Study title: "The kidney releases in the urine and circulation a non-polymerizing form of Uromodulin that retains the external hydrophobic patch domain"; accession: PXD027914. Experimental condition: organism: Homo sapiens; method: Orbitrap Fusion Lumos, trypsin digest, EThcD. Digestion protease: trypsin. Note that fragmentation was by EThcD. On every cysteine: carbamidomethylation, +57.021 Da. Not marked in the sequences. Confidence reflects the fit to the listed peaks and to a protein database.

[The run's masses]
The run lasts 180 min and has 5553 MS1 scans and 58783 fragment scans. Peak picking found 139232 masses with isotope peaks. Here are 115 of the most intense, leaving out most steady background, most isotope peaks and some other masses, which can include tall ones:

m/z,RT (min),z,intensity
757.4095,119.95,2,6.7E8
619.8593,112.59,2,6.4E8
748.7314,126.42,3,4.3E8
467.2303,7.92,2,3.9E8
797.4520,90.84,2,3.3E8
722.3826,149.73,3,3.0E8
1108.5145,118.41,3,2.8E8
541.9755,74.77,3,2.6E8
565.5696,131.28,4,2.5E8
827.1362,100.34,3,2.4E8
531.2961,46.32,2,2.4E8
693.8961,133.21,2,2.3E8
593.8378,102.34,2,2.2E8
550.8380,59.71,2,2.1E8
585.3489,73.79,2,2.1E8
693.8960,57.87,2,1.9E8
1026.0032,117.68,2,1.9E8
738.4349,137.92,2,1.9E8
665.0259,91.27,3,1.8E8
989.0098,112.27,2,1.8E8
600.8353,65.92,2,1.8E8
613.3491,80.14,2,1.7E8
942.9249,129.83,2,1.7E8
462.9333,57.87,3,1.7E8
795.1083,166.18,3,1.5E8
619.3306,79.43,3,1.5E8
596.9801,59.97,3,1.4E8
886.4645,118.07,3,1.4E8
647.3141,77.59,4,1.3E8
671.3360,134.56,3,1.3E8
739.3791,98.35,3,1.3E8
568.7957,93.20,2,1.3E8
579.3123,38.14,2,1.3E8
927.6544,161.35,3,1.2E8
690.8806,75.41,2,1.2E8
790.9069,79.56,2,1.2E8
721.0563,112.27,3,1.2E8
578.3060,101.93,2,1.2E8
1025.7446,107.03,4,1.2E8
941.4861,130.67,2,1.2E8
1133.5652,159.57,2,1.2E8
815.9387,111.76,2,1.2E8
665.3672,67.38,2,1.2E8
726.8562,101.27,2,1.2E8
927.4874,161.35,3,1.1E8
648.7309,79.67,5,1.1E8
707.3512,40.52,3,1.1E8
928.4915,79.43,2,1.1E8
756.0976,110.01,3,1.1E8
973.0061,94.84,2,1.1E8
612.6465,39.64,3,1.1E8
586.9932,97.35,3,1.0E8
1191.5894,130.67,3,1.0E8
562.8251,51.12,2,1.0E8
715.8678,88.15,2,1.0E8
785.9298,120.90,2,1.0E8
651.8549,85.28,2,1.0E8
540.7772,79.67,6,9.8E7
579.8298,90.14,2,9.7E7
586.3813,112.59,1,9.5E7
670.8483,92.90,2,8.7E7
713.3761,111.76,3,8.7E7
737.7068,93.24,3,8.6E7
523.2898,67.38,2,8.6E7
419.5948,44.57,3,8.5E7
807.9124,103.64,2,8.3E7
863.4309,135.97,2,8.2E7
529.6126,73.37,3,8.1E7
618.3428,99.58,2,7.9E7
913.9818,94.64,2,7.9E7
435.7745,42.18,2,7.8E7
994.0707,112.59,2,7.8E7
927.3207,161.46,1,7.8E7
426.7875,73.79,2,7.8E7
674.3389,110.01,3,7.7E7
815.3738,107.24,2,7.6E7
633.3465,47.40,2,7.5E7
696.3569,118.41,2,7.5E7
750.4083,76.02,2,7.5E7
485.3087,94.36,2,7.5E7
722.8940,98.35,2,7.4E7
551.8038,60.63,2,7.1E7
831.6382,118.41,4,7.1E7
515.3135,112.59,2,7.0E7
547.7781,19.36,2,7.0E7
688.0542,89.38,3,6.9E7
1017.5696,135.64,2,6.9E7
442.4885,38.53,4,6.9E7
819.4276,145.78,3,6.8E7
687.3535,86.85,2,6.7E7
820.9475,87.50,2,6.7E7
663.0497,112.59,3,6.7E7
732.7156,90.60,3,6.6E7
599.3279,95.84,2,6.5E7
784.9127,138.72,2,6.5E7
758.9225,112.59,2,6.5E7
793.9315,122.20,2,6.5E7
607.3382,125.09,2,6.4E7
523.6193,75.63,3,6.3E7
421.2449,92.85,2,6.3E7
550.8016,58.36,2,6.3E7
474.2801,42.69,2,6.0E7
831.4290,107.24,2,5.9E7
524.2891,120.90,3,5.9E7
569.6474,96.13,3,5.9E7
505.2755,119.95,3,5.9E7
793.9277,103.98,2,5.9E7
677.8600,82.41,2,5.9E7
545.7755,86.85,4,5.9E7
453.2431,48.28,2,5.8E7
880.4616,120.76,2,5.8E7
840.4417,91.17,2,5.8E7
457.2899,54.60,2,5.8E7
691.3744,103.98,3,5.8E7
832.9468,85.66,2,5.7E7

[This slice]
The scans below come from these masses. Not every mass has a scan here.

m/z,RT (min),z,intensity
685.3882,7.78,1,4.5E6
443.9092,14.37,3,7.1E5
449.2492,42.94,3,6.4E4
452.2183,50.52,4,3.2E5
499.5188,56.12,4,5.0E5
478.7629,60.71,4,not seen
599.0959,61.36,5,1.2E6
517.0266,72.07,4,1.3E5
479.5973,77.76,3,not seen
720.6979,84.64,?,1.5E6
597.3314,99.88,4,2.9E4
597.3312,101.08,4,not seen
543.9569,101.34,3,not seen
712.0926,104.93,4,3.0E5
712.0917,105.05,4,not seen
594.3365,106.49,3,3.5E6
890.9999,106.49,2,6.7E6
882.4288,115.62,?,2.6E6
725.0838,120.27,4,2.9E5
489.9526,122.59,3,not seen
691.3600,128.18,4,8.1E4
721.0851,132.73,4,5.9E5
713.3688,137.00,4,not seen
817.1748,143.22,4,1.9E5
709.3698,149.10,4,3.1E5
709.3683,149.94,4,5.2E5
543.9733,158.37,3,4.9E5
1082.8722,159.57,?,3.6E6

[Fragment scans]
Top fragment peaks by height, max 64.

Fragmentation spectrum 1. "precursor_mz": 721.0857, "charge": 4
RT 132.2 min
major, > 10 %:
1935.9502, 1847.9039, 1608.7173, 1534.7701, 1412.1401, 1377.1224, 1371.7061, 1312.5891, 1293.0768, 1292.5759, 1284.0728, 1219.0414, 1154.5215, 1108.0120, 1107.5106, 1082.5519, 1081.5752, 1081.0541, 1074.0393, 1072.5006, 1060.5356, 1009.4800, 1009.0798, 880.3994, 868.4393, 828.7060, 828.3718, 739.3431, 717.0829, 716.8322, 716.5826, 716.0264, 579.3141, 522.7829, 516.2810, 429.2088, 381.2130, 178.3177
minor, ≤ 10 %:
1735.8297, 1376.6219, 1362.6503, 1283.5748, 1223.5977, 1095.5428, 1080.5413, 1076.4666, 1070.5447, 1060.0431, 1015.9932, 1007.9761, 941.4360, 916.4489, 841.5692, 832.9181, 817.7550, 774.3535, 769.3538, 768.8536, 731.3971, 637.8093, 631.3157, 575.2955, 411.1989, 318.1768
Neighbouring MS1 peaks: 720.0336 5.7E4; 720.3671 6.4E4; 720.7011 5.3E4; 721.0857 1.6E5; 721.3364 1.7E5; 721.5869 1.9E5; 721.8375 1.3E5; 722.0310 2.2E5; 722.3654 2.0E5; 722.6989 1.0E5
Peak assignments: 716.8322 parent-NH3 4+; 717.0829 parent-NH3 4+ iso1; 716.5826 parent-H2O 4+; 828.7060 y20 3+ iso1; 1154.5215 c19 2+; 1293.0768 c21 2+ iso1; 828.3718 y20 3+; 739.3431 c6; 1219.0414 c20 2+; 1072.5006 z18 2+; 1284.0728 b21 2+; 522.7829 z9 2+; 880.3994 y22 3+; 1292.5759 c21 2+; 381.2130 b4-H2O; 579.3141 c5; 1608.7173 c13; 637.8093 z11 2+; 731.3971 z6; 1362.6503 c11; 1015.9932 y17 2+; 1007.9761 z17 2+; 1076.4666 c18 2+; 769.3538 y13 2+ iso1; 575.2955 z5; 1283.5748 z21 2+; 768.8536 y13 2+
First choice: EIGVYCELHPFDMDDEAIREFAPK
Match confidence: high

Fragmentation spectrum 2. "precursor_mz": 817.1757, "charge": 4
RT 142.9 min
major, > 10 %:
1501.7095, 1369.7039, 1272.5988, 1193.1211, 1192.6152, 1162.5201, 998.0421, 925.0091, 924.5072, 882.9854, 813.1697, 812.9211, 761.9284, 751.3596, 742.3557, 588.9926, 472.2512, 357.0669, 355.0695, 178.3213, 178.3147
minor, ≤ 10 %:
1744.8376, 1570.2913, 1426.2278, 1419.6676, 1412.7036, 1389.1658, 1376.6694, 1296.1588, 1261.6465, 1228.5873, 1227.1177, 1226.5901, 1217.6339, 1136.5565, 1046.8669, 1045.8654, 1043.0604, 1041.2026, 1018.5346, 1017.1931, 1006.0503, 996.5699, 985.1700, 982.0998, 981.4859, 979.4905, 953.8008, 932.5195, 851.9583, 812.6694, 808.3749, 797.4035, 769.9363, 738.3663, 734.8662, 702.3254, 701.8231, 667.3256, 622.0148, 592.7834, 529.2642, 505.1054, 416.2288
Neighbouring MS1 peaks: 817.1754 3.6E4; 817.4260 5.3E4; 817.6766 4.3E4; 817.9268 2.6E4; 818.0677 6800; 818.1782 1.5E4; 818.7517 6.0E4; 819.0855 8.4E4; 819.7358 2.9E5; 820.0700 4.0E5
Peak assignments: 882.9854 y15 2+; 751.3596 b13 2+; 588.9926 y15 3+; 812.9211 parent-NH3 4+; 813.1697 parent-NH3 4+ iso1; 998.0421 z17 2+; 925.0091 z16 2+ iso1; 1501.7095 b13; 742.3557 b13-H2O 2+; 1369.7039 c24 2+; 1272.5988 c11; 761.9284 z13 2+; 924.5072 z16 2+; 812.6694 parent-H2O 4+; 1006.0503 y17 2+; 702.3254 b12 2+ iso1; 416.2288 z3+H; 979.4905 z25 3+; 1744.8376 c15; 1296.1588 b23-NH3 2+; 1419.6676 c12; 529.2642 z4; 701.8231 b12 2+; 1376.6694 z23 2+; 932.5195 y16 2+; 1017.1931 z26 3+; 622.0148 y16 3+; 769.9363 y13 2+; 996.5699 z8
First choice: EALLAACHEPYFVPESTPLQLQLLNFHK
Match confidence: fairly high

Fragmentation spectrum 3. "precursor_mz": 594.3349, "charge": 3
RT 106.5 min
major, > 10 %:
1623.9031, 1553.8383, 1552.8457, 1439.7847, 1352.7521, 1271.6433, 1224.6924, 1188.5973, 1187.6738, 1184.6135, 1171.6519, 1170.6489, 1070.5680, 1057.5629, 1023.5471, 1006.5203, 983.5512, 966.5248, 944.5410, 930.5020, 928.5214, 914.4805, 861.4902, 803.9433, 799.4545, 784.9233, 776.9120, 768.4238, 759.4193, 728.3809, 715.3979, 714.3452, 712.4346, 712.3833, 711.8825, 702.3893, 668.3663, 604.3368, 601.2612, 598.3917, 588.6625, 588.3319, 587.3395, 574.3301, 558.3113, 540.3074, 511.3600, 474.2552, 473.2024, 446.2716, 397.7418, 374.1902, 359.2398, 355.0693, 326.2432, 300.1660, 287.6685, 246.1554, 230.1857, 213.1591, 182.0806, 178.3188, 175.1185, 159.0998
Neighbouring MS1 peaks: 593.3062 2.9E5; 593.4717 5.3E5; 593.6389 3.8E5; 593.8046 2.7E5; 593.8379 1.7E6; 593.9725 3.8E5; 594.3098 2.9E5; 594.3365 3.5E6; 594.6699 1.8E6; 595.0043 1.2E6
Peak assignments: 1623.9031 c16; 598.3917 c6; 1184.6135 z11; 588.6625 parent-NH3 3+; 1352.7521 c13; 728.3809 y14 2+; 574.3301 y5; 588.3319 parent-H2O 3+; 446.2716 y4; 1224.6924 c12; 326.2432 b3; 784.9233 y15 2+; 983.5512 c10; 1439.7847 c14; 702.3893 y6; 799.4545 z7; 966.5248 b10; 246.1554 y2; 159.0998 z1; 914.4805 z8; 1271.6433 z12; 213.1591 b2; 175.1185 y1; 930.5020 y8; 230.1857 c2; 511.3600 c5; 712.4346 c7; 359.2398 y3; 558.3113 z5; 776.9120 z15 2+; 287.6685 y5 2+; 1070.5680 z10
First choice: LVLPASNVGDLQQSLAR
Match confidence: high

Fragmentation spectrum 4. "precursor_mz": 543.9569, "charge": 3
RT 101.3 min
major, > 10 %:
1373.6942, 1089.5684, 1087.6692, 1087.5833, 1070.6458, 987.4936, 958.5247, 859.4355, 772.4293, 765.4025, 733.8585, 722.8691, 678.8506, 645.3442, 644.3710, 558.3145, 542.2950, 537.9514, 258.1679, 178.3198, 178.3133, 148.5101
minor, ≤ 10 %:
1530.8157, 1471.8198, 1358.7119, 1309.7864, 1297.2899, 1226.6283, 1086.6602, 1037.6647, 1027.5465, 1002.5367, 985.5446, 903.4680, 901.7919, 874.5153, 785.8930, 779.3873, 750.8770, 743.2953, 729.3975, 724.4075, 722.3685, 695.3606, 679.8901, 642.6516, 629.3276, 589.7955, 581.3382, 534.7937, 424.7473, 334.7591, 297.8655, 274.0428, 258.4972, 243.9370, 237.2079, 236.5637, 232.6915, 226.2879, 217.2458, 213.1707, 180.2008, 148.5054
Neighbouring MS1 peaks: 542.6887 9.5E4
Peak assignments: 765.4025 c13 2+; 1089.5684 c10; 1373.6942 c12; 537.9514 parent-H2O 3+; 542.2950 z4; 644.3710 c6; 987.4936 z8; 772.4293 c7; 859.4355 z7; 645.3442 y5; 558.3145 y4; 258.1679 z2; 629.3276 z5; 722.3685 z12 2+; 1002.5367 c9; 750.8770 z13 2+; 1226.6283 c11; 903.4680 c8; 729.3975 z6+H
First choice: LGSQLQQMVSHFRV
Match confidence: high

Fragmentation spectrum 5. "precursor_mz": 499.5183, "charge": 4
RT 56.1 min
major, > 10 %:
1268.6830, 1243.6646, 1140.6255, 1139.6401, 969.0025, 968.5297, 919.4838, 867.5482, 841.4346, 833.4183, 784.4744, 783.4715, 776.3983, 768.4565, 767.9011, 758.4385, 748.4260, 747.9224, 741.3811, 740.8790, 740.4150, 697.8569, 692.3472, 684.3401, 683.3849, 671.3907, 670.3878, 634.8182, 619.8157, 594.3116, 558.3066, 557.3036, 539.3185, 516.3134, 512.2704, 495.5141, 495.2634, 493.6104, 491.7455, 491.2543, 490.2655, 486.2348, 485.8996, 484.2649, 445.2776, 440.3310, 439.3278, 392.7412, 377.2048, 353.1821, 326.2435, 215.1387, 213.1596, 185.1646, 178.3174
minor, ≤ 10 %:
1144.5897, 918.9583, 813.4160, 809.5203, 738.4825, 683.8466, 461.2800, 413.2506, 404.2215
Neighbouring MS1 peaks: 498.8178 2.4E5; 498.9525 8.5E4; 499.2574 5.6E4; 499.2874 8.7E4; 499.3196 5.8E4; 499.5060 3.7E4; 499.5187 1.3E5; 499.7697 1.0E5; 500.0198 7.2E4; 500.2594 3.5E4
Peak assignments: 594.3116 y16 3+; 919.4838 c17 2+; 741.3811 z13 2+ iso1; 740.8790 z13 2+; 495.5141 parent-NH3 4+ iso1; 767.9011 c15 2+; 1243.6646 c12; 495.2634 parent-NH3 4+; 516.3134 c5; 215.1387 b2; 841.4346 y15 2+; 684.3401 z12 2+; 619.8157 z11 2+; 377.2048 z6 2+; 758.4385 c7; 776.3983 z14 2+; 445.2776 c4; 692.3472 y12 2+; 512.2704 z9 2+; 833.4183 z15 2+; 1144.5897 c11
First choice: TLVNALETNNGVHPGFRR
Match confidence: high
Likely co-fragmented peptide: VILLGAPGAGK (2+), giving 213.1596 b2; 326.2435 b3; 439.3278 b4; 557.3036 y7; 670.3878 y8; 783.4715 y9

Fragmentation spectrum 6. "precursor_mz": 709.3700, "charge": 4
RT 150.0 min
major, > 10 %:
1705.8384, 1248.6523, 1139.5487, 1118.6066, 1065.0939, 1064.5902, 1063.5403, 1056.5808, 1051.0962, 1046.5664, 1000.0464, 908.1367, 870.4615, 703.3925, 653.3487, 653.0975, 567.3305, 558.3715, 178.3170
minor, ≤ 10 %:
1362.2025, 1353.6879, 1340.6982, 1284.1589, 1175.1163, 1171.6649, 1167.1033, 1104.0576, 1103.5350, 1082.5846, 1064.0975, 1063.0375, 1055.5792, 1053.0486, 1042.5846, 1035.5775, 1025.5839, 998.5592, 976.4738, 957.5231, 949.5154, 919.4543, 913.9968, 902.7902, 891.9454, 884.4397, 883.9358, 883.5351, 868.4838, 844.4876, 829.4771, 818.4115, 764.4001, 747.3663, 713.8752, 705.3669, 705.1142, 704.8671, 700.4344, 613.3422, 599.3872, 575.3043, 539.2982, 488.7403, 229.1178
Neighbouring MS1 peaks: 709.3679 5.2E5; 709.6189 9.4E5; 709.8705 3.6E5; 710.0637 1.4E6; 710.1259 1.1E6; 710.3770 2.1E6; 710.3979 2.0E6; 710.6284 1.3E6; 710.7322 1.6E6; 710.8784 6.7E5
Peak assignments: 1139.5487 z21 2+; 558.3715 c5; 705.3669 parent-NH3 4+ iso1; 705.1142 parent-NH3 4+; 884.4397 z16 2+ iso1; 891.9454 y16 2+; 883.9358 z16 2+; 883.5351 c8; 919.4543 z17 2+; 1104.0576 c20 2+; 704.8671 parent-H2O 4+; 998.5592 c9; 818.4115 y15 2+
First choice: LASLREPVDAFFEAVMINADDAGVRK
Match confidence: fairly high

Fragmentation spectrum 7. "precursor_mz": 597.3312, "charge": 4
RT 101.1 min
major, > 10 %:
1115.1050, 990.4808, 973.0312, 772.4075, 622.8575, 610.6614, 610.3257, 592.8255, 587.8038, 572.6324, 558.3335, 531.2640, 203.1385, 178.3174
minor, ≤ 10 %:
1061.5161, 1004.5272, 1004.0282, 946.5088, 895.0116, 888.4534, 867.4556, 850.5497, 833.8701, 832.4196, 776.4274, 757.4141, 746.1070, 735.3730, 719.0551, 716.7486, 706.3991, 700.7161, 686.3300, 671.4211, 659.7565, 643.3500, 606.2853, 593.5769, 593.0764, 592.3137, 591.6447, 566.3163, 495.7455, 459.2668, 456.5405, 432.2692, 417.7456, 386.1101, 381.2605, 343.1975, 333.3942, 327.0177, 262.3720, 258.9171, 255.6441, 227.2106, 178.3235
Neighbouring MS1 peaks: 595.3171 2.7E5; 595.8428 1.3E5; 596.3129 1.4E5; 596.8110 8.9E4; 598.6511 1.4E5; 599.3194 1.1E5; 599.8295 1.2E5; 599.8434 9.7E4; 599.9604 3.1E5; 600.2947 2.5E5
Peak assignments: 592.8255 parent-H2O 4+; 1115.1050 c21 2+; 610.6614 b17 3+ iso1; 973.0312 c18 2+; 558.3335 y5; 622.8575 c11 2+; 610.3257 b17 3+; 572.6324 b16 3+; 1004.5272 z19 2+ iso1; 566.3163 c10 2+; 643.3500 b18 3+; 459.2668 y4; 593.0764 parent-NH3 4+; 671.4211 y6; 1004.0282 z19 2+; 381.2605 c3; 719.0551 b20 3+; 946.5088 z18 2+; 417.7456 y7 2+
First choice: HLIDKHALDALGPNGYLVNIGR
Match confidence: fairly high

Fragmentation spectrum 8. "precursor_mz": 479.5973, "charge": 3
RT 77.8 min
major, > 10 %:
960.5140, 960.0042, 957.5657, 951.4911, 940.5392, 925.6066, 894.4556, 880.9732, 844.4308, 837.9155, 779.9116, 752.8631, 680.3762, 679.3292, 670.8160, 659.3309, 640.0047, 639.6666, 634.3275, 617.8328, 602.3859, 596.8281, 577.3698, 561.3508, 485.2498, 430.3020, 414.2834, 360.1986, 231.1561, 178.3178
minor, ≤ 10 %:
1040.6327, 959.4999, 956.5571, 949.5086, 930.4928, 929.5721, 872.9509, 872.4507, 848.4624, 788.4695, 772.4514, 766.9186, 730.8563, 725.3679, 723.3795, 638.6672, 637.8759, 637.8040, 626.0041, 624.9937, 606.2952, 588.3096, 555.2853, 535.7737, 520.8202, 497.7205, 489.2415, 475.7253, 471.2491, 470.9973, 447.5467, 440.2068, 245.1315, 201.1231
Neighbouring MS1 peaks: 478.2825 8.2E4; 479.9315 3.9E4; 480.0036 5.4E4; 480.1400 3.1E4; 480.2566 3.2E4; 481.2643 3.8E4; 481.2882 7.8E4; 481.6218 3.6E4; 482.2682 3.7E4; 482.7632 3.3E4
Peak assignments: no assignments
First choice: no peptide assigned

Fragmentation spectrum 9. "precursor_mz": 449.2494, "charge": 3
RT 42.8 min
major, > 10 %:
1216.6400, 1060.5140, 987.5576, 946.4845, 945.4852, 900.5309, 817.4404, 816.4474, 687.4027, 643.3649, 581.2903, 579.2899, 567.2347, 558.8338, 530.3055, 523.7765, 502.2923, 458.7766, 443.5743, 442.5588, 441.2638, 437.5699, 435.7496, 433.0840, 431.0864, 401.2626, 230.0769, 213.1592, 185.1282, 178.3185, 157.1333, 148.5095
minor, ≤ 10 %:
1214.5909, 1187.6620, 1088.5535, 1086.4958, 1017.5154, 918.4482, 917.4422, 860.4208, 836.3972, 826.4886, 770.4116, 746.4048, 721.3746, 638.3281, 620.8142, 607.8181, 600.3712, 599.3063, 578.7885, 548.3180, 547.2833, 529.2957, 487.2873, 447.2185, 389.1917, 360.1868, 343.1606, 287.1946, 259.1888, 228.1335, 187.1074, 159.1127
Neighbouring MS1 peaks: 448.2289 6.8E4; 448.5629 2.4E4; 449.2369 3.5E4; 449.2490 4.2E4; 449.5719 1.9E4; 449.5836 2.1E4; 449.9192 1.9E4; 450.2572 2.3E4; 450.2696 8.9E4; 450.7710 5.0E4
Peak assignments: 443.5743 parent-NH3 3+; 558.8338 y11 2+; 946.4845 c9; 900.5309 z9; 502.2923 y10 2+; 530.3055 z5; 987.5576 z10; 458.7766 y9 2+; 401.2626 z4; 817.4404 c8; 230.0769 b2; 1088.5535 c11; 746.4048 c7; 1017.5154 c10; 259.1888 z2; 447.2185 c4; 360.1868 c3; 343.1606 b3; 529.2957 y5-NH3
First choice: DNLSLVSAEAAKK
Match confidence: high

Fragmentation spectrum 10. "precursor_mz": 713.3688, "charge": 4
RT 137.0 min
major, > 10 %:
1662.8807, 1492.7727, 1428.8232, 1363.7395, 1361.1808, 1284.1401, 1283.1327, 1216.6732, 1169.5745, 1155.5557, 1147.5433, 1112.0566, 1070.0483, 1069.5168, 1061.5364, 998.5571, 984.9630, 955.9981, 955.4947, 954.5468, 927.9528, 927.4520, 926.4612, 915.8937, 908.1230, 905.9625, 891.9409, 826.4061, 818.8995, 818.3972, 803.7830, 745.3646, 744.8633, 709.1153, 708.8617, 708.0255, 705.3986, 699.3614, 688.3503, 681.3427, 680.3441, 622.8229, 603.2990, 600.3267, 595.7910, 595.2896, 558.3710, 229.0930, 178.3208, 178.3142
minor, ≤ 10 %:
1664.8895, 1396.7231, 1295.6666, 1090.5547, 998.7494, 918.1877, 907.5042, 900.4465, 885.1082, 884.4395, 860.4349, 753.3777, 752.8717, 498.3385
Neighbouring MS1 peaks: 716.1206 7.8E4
Against scan 6, this peptide measures about 16.00 Da heavier. The peaks in common include scan 6's c5 and c9. Moved by the same mass, divided by the ion's charge: that scan's c20 2+ to 1112.0566, y15 2+ to 826.4061, z16 2+ to 891.9409, z17 2+ to 927.4520, z21 2+ to 1147.5433.
Peak assignments: 1147.5433 z21 2+; 558.3710 c5; 927.9528 z17 2+ iso1; 818.8995 z15 2+ iso1; 745.3646 z14 2+ iso1; 744.8633 z14 2+; 708.8617 parent-H2O 4+; 1361.1808 c25 2+; 818.3972 z15 2+; 1492.7727 c13; 1112.0566 c20 2+; 1283.1327 c24 2+; 998.5571 c9; 680.3441 z13 2+; 984.9630 z18 2+; 927.4520 z17 2+; 709.1153 parent-NH3 4+; 826.4061 y15 2+; 1169.5745 c21 2+; 1662.8807 c15; 1363.7395 c12; 891.9409 z16 2+; 688.3503 y13 2+; 1155.5557 y21 2+; 926.4612 y17-H2O 2+; 603.2990 y11 2+; 600.3267 b11 2+; 1216.6732 c11; 595.2896 z11 2+; 860.4349 y23 3+; 753.3777 y14 2+ iso1; 752.8717 y14 2+
First choice: LASLREPVDAFFEAVM(ox)INADDAGVRK
Match confidence: high

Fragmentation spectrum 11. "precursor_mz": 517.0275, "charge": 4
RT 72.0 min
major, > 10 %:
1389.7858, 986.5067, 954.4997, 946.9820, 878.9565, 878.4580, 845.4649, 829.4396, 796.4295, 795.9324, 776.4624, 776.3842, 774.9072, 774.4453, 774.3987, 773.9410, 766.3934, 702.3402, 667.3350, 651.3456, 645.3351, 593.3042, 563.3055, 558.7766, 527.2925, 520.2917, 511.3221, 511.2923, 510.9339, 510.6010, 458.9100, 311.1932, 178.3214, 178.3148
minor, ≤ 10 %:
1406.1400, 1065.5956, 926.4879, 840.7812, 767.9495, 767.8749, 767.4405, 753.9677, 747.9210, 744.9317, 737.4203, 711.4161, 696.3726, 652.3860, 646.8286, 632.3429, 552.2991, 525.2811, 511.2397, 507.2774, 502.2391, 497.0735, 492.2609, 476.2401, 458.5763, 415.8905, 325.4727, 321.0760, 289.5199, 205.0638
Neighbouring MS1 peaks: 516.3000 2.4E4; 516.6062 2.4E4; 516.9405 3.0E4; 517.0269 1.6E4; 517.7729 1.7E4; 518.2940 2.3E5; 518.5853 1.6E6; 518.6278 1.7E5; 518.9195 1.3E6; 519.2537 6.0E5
Peak assignments: 946.9820 z17 2+; 954.4997 c17 2+; 796.4295 c14 2+ iso1; 878.9565 z16 2+ iso1; 795.9324 c14 2+; 845.4649 c15 2+; 651.3456 y12 2+; 311.1932 c2; 878.4580 z16 2+; 593.3042 y5; 476.2401 z4; 492.2609 y4; 507.2774 y9-NH3 2+; 525.2811 b14 3+; 458.5763 b12 3+; 415.8905 b11 3+; 652.3860 c5
First choice: RHEVIEAAEPLQVTVSMR
Match confidence: high

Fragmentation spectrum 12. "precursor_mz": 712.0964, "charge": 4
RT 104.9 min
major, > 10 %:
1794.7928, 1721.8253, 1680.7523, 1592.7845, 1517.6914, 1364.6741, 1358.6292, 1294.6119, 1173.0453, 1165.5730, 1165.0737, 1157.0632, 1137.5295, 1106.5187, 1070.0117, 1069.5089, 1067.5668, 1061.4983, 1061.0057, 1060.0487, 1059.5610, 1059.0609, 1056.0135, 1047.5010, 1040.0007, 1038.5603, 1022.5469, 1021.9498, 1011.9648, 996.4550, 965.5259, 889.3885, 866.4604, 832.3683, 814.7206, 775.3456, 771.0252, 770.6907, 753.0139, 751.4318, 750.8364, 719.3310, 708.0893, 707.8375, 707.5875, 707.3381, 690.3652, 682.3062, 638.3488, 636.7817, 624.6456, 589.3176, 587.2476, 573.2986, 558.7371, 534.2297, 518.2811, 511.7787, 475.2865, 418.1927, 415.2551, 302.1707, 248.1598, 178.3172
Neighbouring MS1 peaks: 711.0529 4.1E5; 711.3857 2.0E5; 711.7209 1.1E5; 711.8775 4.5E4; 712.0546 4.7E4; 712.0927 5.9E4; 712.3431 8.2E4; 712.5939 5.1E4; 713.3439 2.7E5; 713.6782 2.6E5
Peak assignments: 707.8375 parent-NH3 4+; 708.0893 parent-NH3 4+ iso1; 707.5875 parent-H2O 4+; 1358.6292 c25 2+; 1165.5730 y22 2+ iso1; 589.3176 y5; 719.3310 b20 3+; 1137.5295 c21 2+; 1157.0632 z22 2+; 690.3652 y6; 753.0139 b21 3+; 1165.0737 y22 2+; 534.2297 c4; 624.6456 y17 3+; 518.2811 y4; 1173.0453 c22 2+; 573.2986 z5; 1021.9498 b19 2+
First choice: DTYHSAADLPGWQASHAAYLTAIEEK
Match confidence: fairly high

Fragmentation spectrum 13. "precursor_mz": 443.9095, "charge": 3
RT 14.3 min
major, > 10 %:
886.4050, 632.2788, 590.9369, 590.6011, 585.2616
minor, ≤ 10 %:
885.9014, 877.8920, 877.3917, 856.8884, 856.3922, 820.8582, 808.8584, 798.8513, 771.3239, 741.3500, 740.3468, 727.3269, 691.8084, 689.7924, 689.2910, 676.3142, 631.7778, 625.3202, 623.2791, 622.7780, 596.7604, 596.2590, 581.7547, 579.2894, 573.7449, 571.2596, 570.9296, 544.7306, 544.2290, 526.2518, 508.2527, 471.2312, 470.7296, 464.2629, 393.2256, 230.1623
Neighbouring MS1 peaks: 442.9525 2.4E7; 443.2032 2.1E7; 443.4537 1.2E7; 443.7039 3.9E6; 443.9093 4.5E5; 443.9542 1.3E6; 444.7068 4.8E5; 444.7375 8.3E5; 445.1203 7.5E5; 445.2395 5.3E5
Peak assignments: 632.2788 z6
First choice: KQAQILEAEGSR
Match confidence: low

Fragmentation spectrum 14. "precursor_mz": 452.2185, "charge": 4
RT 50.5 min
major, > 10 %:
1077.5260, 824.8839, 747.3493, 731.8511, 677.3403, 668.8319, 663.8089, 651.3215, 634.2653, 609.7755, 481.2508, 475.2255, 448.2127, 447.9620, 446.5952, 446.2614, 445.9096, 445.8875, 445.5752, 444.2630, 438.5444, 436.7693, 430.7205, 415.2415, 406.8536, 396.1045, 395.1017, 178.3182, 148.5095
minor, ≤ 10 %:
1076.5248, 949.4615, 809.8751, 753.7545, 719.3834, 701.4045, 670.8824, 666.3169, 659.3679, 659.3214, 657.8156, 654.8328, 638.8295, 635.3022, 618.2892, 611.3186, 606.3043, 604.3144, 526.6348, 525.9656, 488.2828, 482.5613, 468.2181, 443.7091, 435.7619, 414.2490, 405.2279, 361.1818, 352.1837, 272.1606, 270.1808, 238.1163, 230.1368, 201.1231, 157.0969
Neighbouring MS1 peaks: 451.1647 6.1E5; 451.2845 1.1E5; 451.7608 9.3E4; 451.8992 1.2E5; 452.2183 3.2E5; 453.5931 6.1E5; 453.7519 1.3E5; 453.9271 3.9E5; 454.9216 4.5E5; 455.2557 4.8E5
Peak assignments: 824.8839 c15 2+; 609.7755 b11 2+; 447.9620 parent-NH3 4+; 731.8511 c13 2+; 475.2255 y4; 448.2127 y11 3+; 481.2508 c5; 406.8536 b11 3+; 663.8089 z11 2+; 666.3169 b12 2+; 238.1163 y4 2+; 618.2892 c11 2+; 468.2181 c8 2+; 482.5613 b13 3+; 361.1818 y3; 659.3214 z6; 230.1368 z2
First choice: ATGPHMHWNVSLNDAR
Match confidence: high

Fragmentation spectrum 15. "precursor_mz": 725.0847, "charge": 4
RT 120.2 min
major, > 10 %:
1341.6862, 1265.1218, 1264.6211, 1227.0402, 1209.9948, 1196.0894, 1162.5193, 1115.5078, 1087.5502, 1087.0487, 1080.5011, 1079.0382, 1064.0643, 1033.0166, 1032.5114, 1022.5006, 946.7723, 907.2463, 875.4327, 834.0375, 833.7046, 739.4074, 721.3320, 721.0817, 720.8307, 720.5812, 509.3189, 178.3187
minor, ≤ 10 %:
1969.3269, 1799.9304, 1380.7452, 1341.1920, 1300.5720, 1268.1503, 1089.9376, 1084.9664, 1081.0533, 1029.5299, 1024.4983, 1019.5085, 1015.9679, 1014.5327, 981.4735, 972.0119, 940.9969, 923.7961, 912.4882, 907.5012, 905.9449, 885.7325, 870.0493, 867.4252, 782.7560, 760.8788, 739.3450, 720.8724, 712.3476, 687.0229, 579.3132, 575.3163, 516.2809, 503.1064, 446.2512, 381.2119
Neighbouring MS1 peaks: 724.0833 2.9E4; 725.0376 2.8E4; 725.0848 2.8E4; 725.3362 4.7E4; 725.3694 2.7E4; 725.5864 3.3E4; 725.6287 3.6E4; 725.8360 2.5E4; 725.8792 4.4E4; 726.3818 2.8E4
Relative to scan 1, the neutral mass is about 16.00 Da heavier. Recurring here: scan 1's c5 and c6. Moved by the same mass, divided by the ion's charge: that scan's c19 2+ to 1162.5193, c20 2+ to 1227.0402, c21 2+ to 1300.5720, y20 3+ to 833.7046, y22 3+ to 885.7325.
Peak assignments: 721.0817 parent-NH3 4+ iso1; 834.0375 y20 3+ iso1; 721.3320 parent-NH3 4+ iso2; 720.5812 parent-H2O 4+; 720.8307 parent-NH3 4+; 833.7046 y20 3+; 1162.5193 c19 2+; 1227.0402 c20 2+; 1080.5011 z18 2+; 579.3132 c5; 1300.5720 c21 2+; 885.7325 y22 3+; 381.2119 b4-H2O; 739.3450 c6; 1015.9679 z17 2+; 981.4735 c8; 446.2512 z4
First choice: EIGVYCELHPFDM(ox)DDEAIREFAPK
Match confidence: fairly high

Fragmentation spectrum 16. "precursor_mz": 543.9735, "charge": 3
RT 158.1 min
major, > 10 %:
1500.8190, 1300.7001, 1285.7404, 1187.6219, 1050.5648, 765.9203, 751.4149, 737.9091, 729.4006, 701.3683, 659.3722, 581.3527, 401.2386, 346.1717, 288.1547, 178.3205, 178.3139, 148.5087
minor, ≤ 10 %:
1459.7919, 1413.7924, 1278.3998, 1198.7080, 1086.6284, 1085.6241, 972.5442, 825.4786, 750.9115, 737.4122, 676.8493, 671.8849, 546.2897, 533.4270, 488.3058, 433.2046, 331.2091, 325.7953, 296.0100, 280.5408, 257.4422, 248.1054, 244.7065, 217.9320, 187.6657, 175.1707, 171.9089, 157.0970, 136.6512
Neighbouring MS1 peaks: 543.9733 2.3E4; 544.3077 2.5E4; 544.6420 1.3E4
Peak assignments: 1050.5648 c10; 1285.7404 z11; 1187.6219 c11; 765.9203 y14 2+; 1300.7001 c12; 737.9091 y13 2+ iso1; 1500.8190 c14; 729.4006 z13 2+; 581.3527 z5; 659.3722 c7; 346.1717 c4; 546.2897 c6; 671.8849 z12 2+; 737.4122 y13 2+; 157.0970 b2; 972.5442 z8; 1086.6284 z9 iso1; 1413.7924 c13; 750.9115 c14 2+; 1198.7080 z10; 825.4786 z7; 1085.6241 z9; 433.2046 c5; 331.2091 z3
First choice: VGDGSLLFLMHLLSK
Match confidence: high

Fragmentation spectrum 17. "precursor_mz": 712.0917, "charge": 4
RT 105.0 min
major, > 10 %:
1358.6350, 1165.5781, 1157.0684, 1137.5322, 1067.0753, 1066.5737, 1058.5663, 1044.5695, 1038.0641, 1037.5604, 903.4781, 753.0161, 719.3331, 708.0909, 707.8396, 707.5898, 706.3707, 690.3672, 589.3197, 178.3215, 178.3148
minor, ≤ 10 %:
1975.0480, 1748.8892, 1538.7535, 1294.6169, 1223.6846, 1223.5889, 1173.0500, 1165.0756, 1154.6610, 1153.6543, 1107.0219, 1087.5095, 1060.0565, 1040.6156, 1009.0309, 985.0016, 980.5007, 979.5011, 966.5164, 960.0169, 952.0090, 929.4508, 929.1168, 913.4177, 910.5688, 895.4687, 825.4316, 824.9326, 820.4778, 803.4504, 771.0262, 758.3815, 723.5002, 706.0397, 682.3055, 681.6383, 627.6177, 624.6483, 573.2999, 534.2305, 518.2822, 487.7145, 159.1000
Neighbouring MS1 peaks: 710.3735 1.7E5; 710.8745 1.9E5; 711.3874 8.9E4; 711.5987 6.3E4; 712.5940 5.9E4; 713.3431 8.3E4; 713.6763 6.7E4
Same precursor as scan 12 and at about the same time. The peaks in common include that scan's c25 2+, y4, y5, y6, y17 3+, y22 2+, z5 and z22 2+.
Peak assignments: 1037.5604 y9; 707.8396 parent-NH3 4+; 1358.6350 c25 2+; 708.0909 parent-NH3 4+ iso1; 690.3672 y6; 707.5898 parent-H2O 4+; 1137.5322 c21 2+; 719.3331 b20 3+; 589.3197 y5; 1165.5781 y22 2+ iso1; 753.0161 b21 3+; 1157.0684 z22 2+; 1173.0500 c22 2+; 624.6483 y17 3+; 534.2305 c4; 518.2822 y4; 681.6383 b19 3+; 1165.0756 y22 2+; 985.0016 z18 2+; 573.2999 z5; 913.4177 c17 2+; 966.5164 y8; 758.3815 z14 2+; 487.7145 b9 2+; 803.4504 y7
First choice: DTYHSAADLPGWQASHAAYLTAIEEK
Match confidence: fairly high

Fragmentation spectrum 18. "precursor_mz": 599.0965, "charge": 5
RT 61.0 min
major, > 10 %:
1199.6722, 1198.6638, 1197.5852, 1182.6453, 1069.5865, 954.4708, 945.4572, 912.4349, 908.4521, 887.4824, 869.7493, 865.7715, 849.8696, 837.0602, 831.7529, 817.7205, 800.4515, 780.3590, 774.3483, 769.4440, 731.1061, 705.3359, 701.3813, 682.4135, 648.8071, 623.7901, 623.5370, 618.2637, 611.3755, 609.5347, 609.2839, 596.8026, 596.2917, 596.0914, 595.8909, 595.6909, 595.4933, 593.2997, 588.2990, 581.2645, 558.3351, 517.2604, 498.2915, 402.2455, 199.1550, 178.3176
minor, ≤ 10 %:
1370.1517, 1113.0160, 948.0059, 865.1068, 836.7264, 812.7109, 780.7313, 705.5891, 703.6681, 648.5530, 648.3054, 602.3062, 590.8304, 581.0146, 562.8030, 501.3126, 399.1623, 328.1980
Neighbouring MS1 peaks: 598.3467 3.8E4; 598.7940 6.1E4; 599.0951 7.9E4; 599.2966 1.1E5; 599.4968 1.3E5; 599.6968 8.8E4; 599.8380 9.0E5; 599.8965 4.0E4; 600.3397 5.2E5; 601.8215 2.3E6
Peak assignments: no assignments
First choice: none found
Several fragments fit a peptide of similar m/z: VDALVIAPADSK (2+), giving 498.2915 b5; 517.2604 y5; 588.2990 y6; 611.3755 b6; 682.4135 b7; 701.3813 y7; 800.4515 y8

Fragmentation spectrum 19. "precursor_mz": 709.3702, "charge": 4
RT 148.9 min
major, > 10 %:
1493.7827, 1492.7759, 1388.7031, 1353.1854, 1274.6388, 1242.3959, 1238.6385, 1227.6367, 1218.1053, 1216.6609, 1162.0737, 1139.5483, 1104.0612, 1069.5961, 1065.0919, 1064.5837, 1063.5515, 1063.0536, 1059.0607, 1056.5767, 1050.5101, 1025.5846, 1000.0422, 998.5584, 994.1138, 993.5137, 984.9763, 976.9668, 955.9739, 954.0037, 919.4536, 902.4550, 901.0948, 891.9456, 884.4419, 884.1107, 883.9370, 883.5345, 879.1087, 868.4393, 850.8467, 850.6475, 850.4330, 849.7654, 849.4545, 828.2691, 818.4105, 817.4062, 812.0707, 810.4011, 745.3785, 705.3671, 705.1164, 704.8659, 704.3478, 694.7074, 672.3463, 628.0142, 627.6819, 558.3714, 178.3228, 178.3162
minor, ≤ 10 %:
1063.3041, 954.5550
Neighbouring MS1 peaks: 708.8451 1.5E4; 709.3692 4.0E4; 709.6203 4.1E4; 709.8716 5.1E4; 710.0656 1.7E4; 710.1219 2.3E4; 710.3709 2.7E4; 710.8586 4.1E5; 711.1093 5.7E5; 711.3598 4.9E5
Same precursor as scan 6. The peaks in common include scan 6's c8, c9, c20 2+, y15 2+, y16 2+, z16 2+, z17 2+ and z21 2+.
Peak assignments: 1139.5483 z21 2+; 558.3714 c5; 705.3671 parent-NH3 4+ iso1; 883.5345 c8; 705.1164 parent-NH3 4+; 976.9668 z18 2+; 891.9456 y16 2+; 1069.5961 c10; 919.4536 z17 2+; 883.9370 z16 2+; 704.8659 parent-H2O 4+; 984.9763 y18 2+; 672.3463 z13 2+; 998.5584 c9; 818.4105 y15 2+; 1104.0612 c20 2+; 1353.1854 c25 2+; 810.4011 z15 2+; 902.4550 c25 3+; 1216.6609 c11; 817.4062 y22 3+; 954.0037 c17 2+; 884.1107 y24 3+; 1493.7827 c13 iso1; 745.3785 z7+H; 812.0707 z22 3+; 849.7654 z23 3+; 993.5137 b18-H2O 2+; 1492.7759 c13
First choice: LASLREPVDAFFEAVMINADDAGVRK
Match confidence: fairly high

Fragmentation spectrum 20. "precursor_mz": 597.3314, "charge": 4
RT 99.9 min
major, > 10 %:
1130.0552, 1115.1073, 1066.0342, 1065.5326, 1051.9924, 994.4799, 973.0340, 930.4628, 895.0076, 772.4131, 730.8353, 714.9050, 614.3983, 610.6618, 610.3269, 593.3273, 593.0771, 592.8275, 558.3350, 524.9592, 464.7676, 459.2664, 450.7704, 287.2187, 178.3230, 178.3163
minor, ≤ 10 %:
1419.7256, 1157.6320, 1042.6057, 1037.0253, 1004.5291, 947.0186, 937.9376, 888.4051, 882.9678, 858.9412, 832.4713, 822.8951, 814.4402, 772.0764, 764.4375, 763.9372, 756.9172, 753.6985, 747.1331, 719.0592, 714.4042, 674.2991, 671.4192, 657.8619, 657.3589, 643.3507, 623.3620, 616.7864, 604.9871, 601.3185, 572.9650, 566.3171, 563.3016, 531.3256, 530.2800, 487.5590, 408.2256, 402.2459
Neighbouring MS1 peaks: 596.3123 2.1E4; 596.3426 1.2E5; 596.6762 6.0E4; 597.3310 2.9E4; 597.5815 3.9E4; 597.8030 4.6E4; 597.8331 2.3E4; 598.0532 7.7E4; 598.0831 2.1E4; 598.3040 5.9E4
The same precursor as scan 7. Recurring here: that scan's b18 3+, b20 3+, c10 2+, c18 2+, c21 2+, y4, y5 and y6.
Peak assignments: 464.7676 b8 2+; 593.3273 parent-NH3 4+ iso1; 973.0340 c18 2+; 593.0771 parent-NH3 4+; 1115.1073 c21 2+; 610.6618 b17 3+ iso1; 592.8275 parent-H2O 4+; 558.3350 y5; 610.3269 b17 3+; 459.2664 y4; 671.4192 y6; 566.3171 c10 2+; 408.2256 b7 2+; 643.3507 b18 3+; 832.4713 c7; 756.9172 c14 2+; 719.0592 b20 3+
First choice: HLIDKHALDALGPNGYLVNIGR
Match confidence: fairly high

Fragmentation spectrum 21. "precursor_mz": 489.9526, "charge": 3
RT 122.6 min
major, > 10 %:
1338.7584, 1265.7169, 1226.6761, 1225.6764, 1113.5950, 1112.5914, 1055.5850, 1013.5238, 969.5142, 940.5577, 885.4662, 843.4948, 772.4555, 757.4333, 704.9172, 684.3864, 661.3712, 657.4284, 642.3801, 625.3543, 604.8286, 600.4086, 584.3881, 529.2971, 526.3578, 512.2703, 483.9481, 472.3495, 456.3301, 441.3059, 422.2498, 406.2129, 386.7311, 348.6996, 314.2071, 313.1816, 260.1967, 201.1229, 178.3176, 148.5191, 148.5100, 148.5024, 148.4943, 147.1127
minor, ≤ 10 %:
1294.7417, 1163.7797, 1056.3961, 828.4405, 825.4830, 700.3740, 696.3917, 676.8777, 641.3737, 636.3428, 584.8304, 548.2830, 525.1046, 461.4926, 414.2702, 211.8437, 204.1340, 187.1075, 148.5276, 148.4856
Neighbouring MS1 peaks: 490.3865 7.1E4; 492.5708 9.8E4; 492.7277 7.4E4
Peak assignments: 772.4555 y7; 885.4662 c9; 1013.5238 c10; 1338.7584 c13; 625.3543 b6; 456.3301 z4; 584.3881 z5; 657.4284 y6; 386.7311 y7 2+; 483.9481 parent-H2O 3+; 1226.6761 c12 iso1; 1225.6764 c12; 940.5577 z9; 147.1127 y1; 472.3495 y4; 422.2498 y8 2+; 529.2971 c5; 1265.7169 z12; 512.2703 b5; 1055.5850 z10; 201.1229 int(SL); 843.4948 y8; 260.1967 y2; 1113.5950 c11 iso1; 642.3801 c6; 1112.5914 c11; 600.4086 y5; 641.3737 y12 2+; 204.1340 c2; 187.1075 b2; 828.4405 c8; 584.8304 y11 2+; 414.2702 c4; 676.8777 z13 2+; 696.3917 b7; 825.4830 y8-H2O
First choice: VSLPDLADGQVLLK
Match confidence: high

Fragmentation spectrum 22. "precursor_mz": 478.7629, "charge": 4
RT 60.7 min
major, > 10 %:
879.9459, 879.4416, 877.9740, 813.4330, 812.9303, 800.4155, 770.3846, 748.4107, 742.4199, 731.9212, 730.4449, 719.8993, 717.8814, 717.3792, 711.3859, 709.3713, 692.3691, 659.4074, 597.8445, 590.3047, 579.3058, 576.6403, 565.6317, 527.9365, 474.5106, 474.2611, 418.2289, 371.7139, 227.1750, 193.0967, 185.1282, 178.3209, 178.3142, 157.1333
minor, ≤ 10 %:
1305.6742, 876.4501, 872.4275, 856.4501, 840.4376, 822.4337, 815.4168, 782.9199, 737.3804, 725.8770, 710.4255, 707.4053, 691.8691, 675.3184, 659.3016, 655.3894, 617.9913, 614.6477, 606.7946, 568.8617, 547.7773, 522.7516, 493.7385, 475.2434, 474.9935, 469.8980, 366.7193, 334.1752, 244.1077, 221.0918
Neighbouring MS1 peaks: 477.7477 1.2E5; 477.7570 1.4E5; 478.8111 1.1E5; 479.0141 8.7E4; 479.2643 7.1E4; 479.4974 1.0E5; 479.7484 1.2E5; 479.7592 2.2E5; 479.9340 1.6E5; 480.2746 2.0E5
Peak assignments: 576.6403 y15 3+; 877.9740 c16 2+; 185.1282 b2; 813.4330 z14 2+ iso1; 748.4107 z13 2+; 812.9303 z14 2+; 157.1333 a2; 659.4074 c6; 731.9212 c14 2+; 474.2611 parent-H2O 4+; 418.2289 c4; 474.5106 parent-H2O 4+ iso1; 691.8691 z12 2+; 659.3016 z5; 675.3184 y5; 856.4501 z15 2+; 522.7516 z9 2+
First choice: AISELKLPQGVTAHEYR
Match confidence: high

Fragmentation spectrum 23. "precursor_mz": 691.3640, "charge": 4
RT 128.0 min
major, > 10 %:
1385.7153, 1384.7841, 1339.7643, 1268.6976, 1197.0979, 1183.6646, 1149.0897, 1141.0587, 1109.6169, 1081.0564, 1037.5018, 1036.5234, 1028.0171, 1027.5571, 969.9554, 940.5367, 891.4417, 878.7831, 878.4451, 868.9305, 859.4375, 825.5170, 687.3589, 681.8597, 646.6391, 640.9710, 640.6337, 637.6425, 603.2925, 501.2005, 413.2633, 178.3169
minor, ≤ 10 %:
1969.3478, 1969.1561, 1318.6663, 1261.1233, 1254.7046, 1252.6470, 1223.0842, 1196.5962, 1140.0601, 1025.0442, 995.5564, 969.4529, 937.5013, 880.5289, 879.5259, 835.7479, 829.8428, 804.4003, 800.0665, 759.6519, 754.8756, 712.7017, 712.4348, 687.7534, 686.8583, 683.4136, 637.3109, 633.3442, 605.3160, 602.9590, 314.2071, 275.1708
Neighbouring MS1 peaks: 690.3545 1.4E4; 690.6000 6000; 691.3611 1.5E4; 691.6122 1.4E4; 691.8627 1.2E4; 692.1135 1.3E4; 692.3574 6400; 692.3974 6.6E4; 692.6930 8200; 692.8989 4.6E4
Peak assignments: 825.5170 y7; 878.7831 c23 3+ iso1; 646.6391 b17 3+; 1197.0979 c21 2+ iso1; 413.2633 y7 2+; 969.9554 b17 2+ iso1; 891.4417 c8; 878.4451 c23 3+; 1027.5571 z9; 868.9305 c15 2+; 603.2925 b16 3+ iso1; 940.5367 z8; 754.8756 c13 2+; 1196.5962 c21 2+; 1140.0601 c20 2+; 605.3160 c5; 602.9590 b16 3+; 1252.6470 z22 2+; 804.4003 c14 2+; 969.4529 b17 2+; 686.8583 parent-H2O 4+
First choice: IEHAHQGTLFLDEVESMPINLQIK
Match confidence: high

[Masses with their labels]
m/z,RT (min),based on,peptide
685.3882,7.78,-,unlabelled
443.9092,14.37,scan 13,KQAQILEAEGSR (uncertain)
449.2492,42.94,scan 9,DNLSLVSAEAAKK
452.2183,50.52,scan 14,ATGPHMHWNVSLNDAR
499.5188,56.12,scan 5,TLVNALETNNGVHPGFRR
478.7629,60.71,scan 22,AISELKLPQGVTAHEYR
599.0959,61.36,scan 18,unlabelled
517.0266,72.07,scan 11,RHEVIEAAEPLQVTVSMR
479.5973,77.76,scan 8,unlabelled
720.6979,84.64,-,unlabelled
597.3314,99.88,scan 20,HLIDKHALDALGPNGYLVNIGR
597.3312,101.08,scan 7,HLIDKHALDALGPNGYLVNIGR
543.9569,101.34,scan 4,LGSQLQQMVSHFRV
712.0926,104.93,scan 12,DTYHSAADLPGWQASHAAYLTAIEEK
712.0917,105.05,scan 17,DTYHSAADLPGWQASHAAYLTAIEEK
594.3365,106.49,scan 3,LVLPASNVGDLQQSLAR
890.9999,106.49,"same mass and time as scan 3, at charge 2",LVLPASNVGDLQQSLAR
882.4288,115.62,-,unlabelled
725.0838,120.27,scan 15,EIGVYCELHPFDM(ox)DDEAIREFAPK
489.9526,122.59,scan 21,VSLPDLADGQVLLK
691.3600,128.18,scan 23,IEHAHQGTLFLDEVESMPINLQIK
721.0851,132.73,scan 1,EIGVYCELHPFDMDDEAIREFAPK
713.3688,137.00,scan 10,LASLREPVDAFFEAVM(ox)INADDAGVRK
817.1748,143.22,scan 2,EALLAACHEPYFVPESTPLQLQLLNFHK
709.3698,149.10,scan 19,LASLREPVDAFFEAVMINADDAGVRK
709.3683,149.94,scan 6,LASLREPVDAFFEAVMINADDAGVRK
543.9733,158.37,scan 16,VGDGSLLFLMHLLSK
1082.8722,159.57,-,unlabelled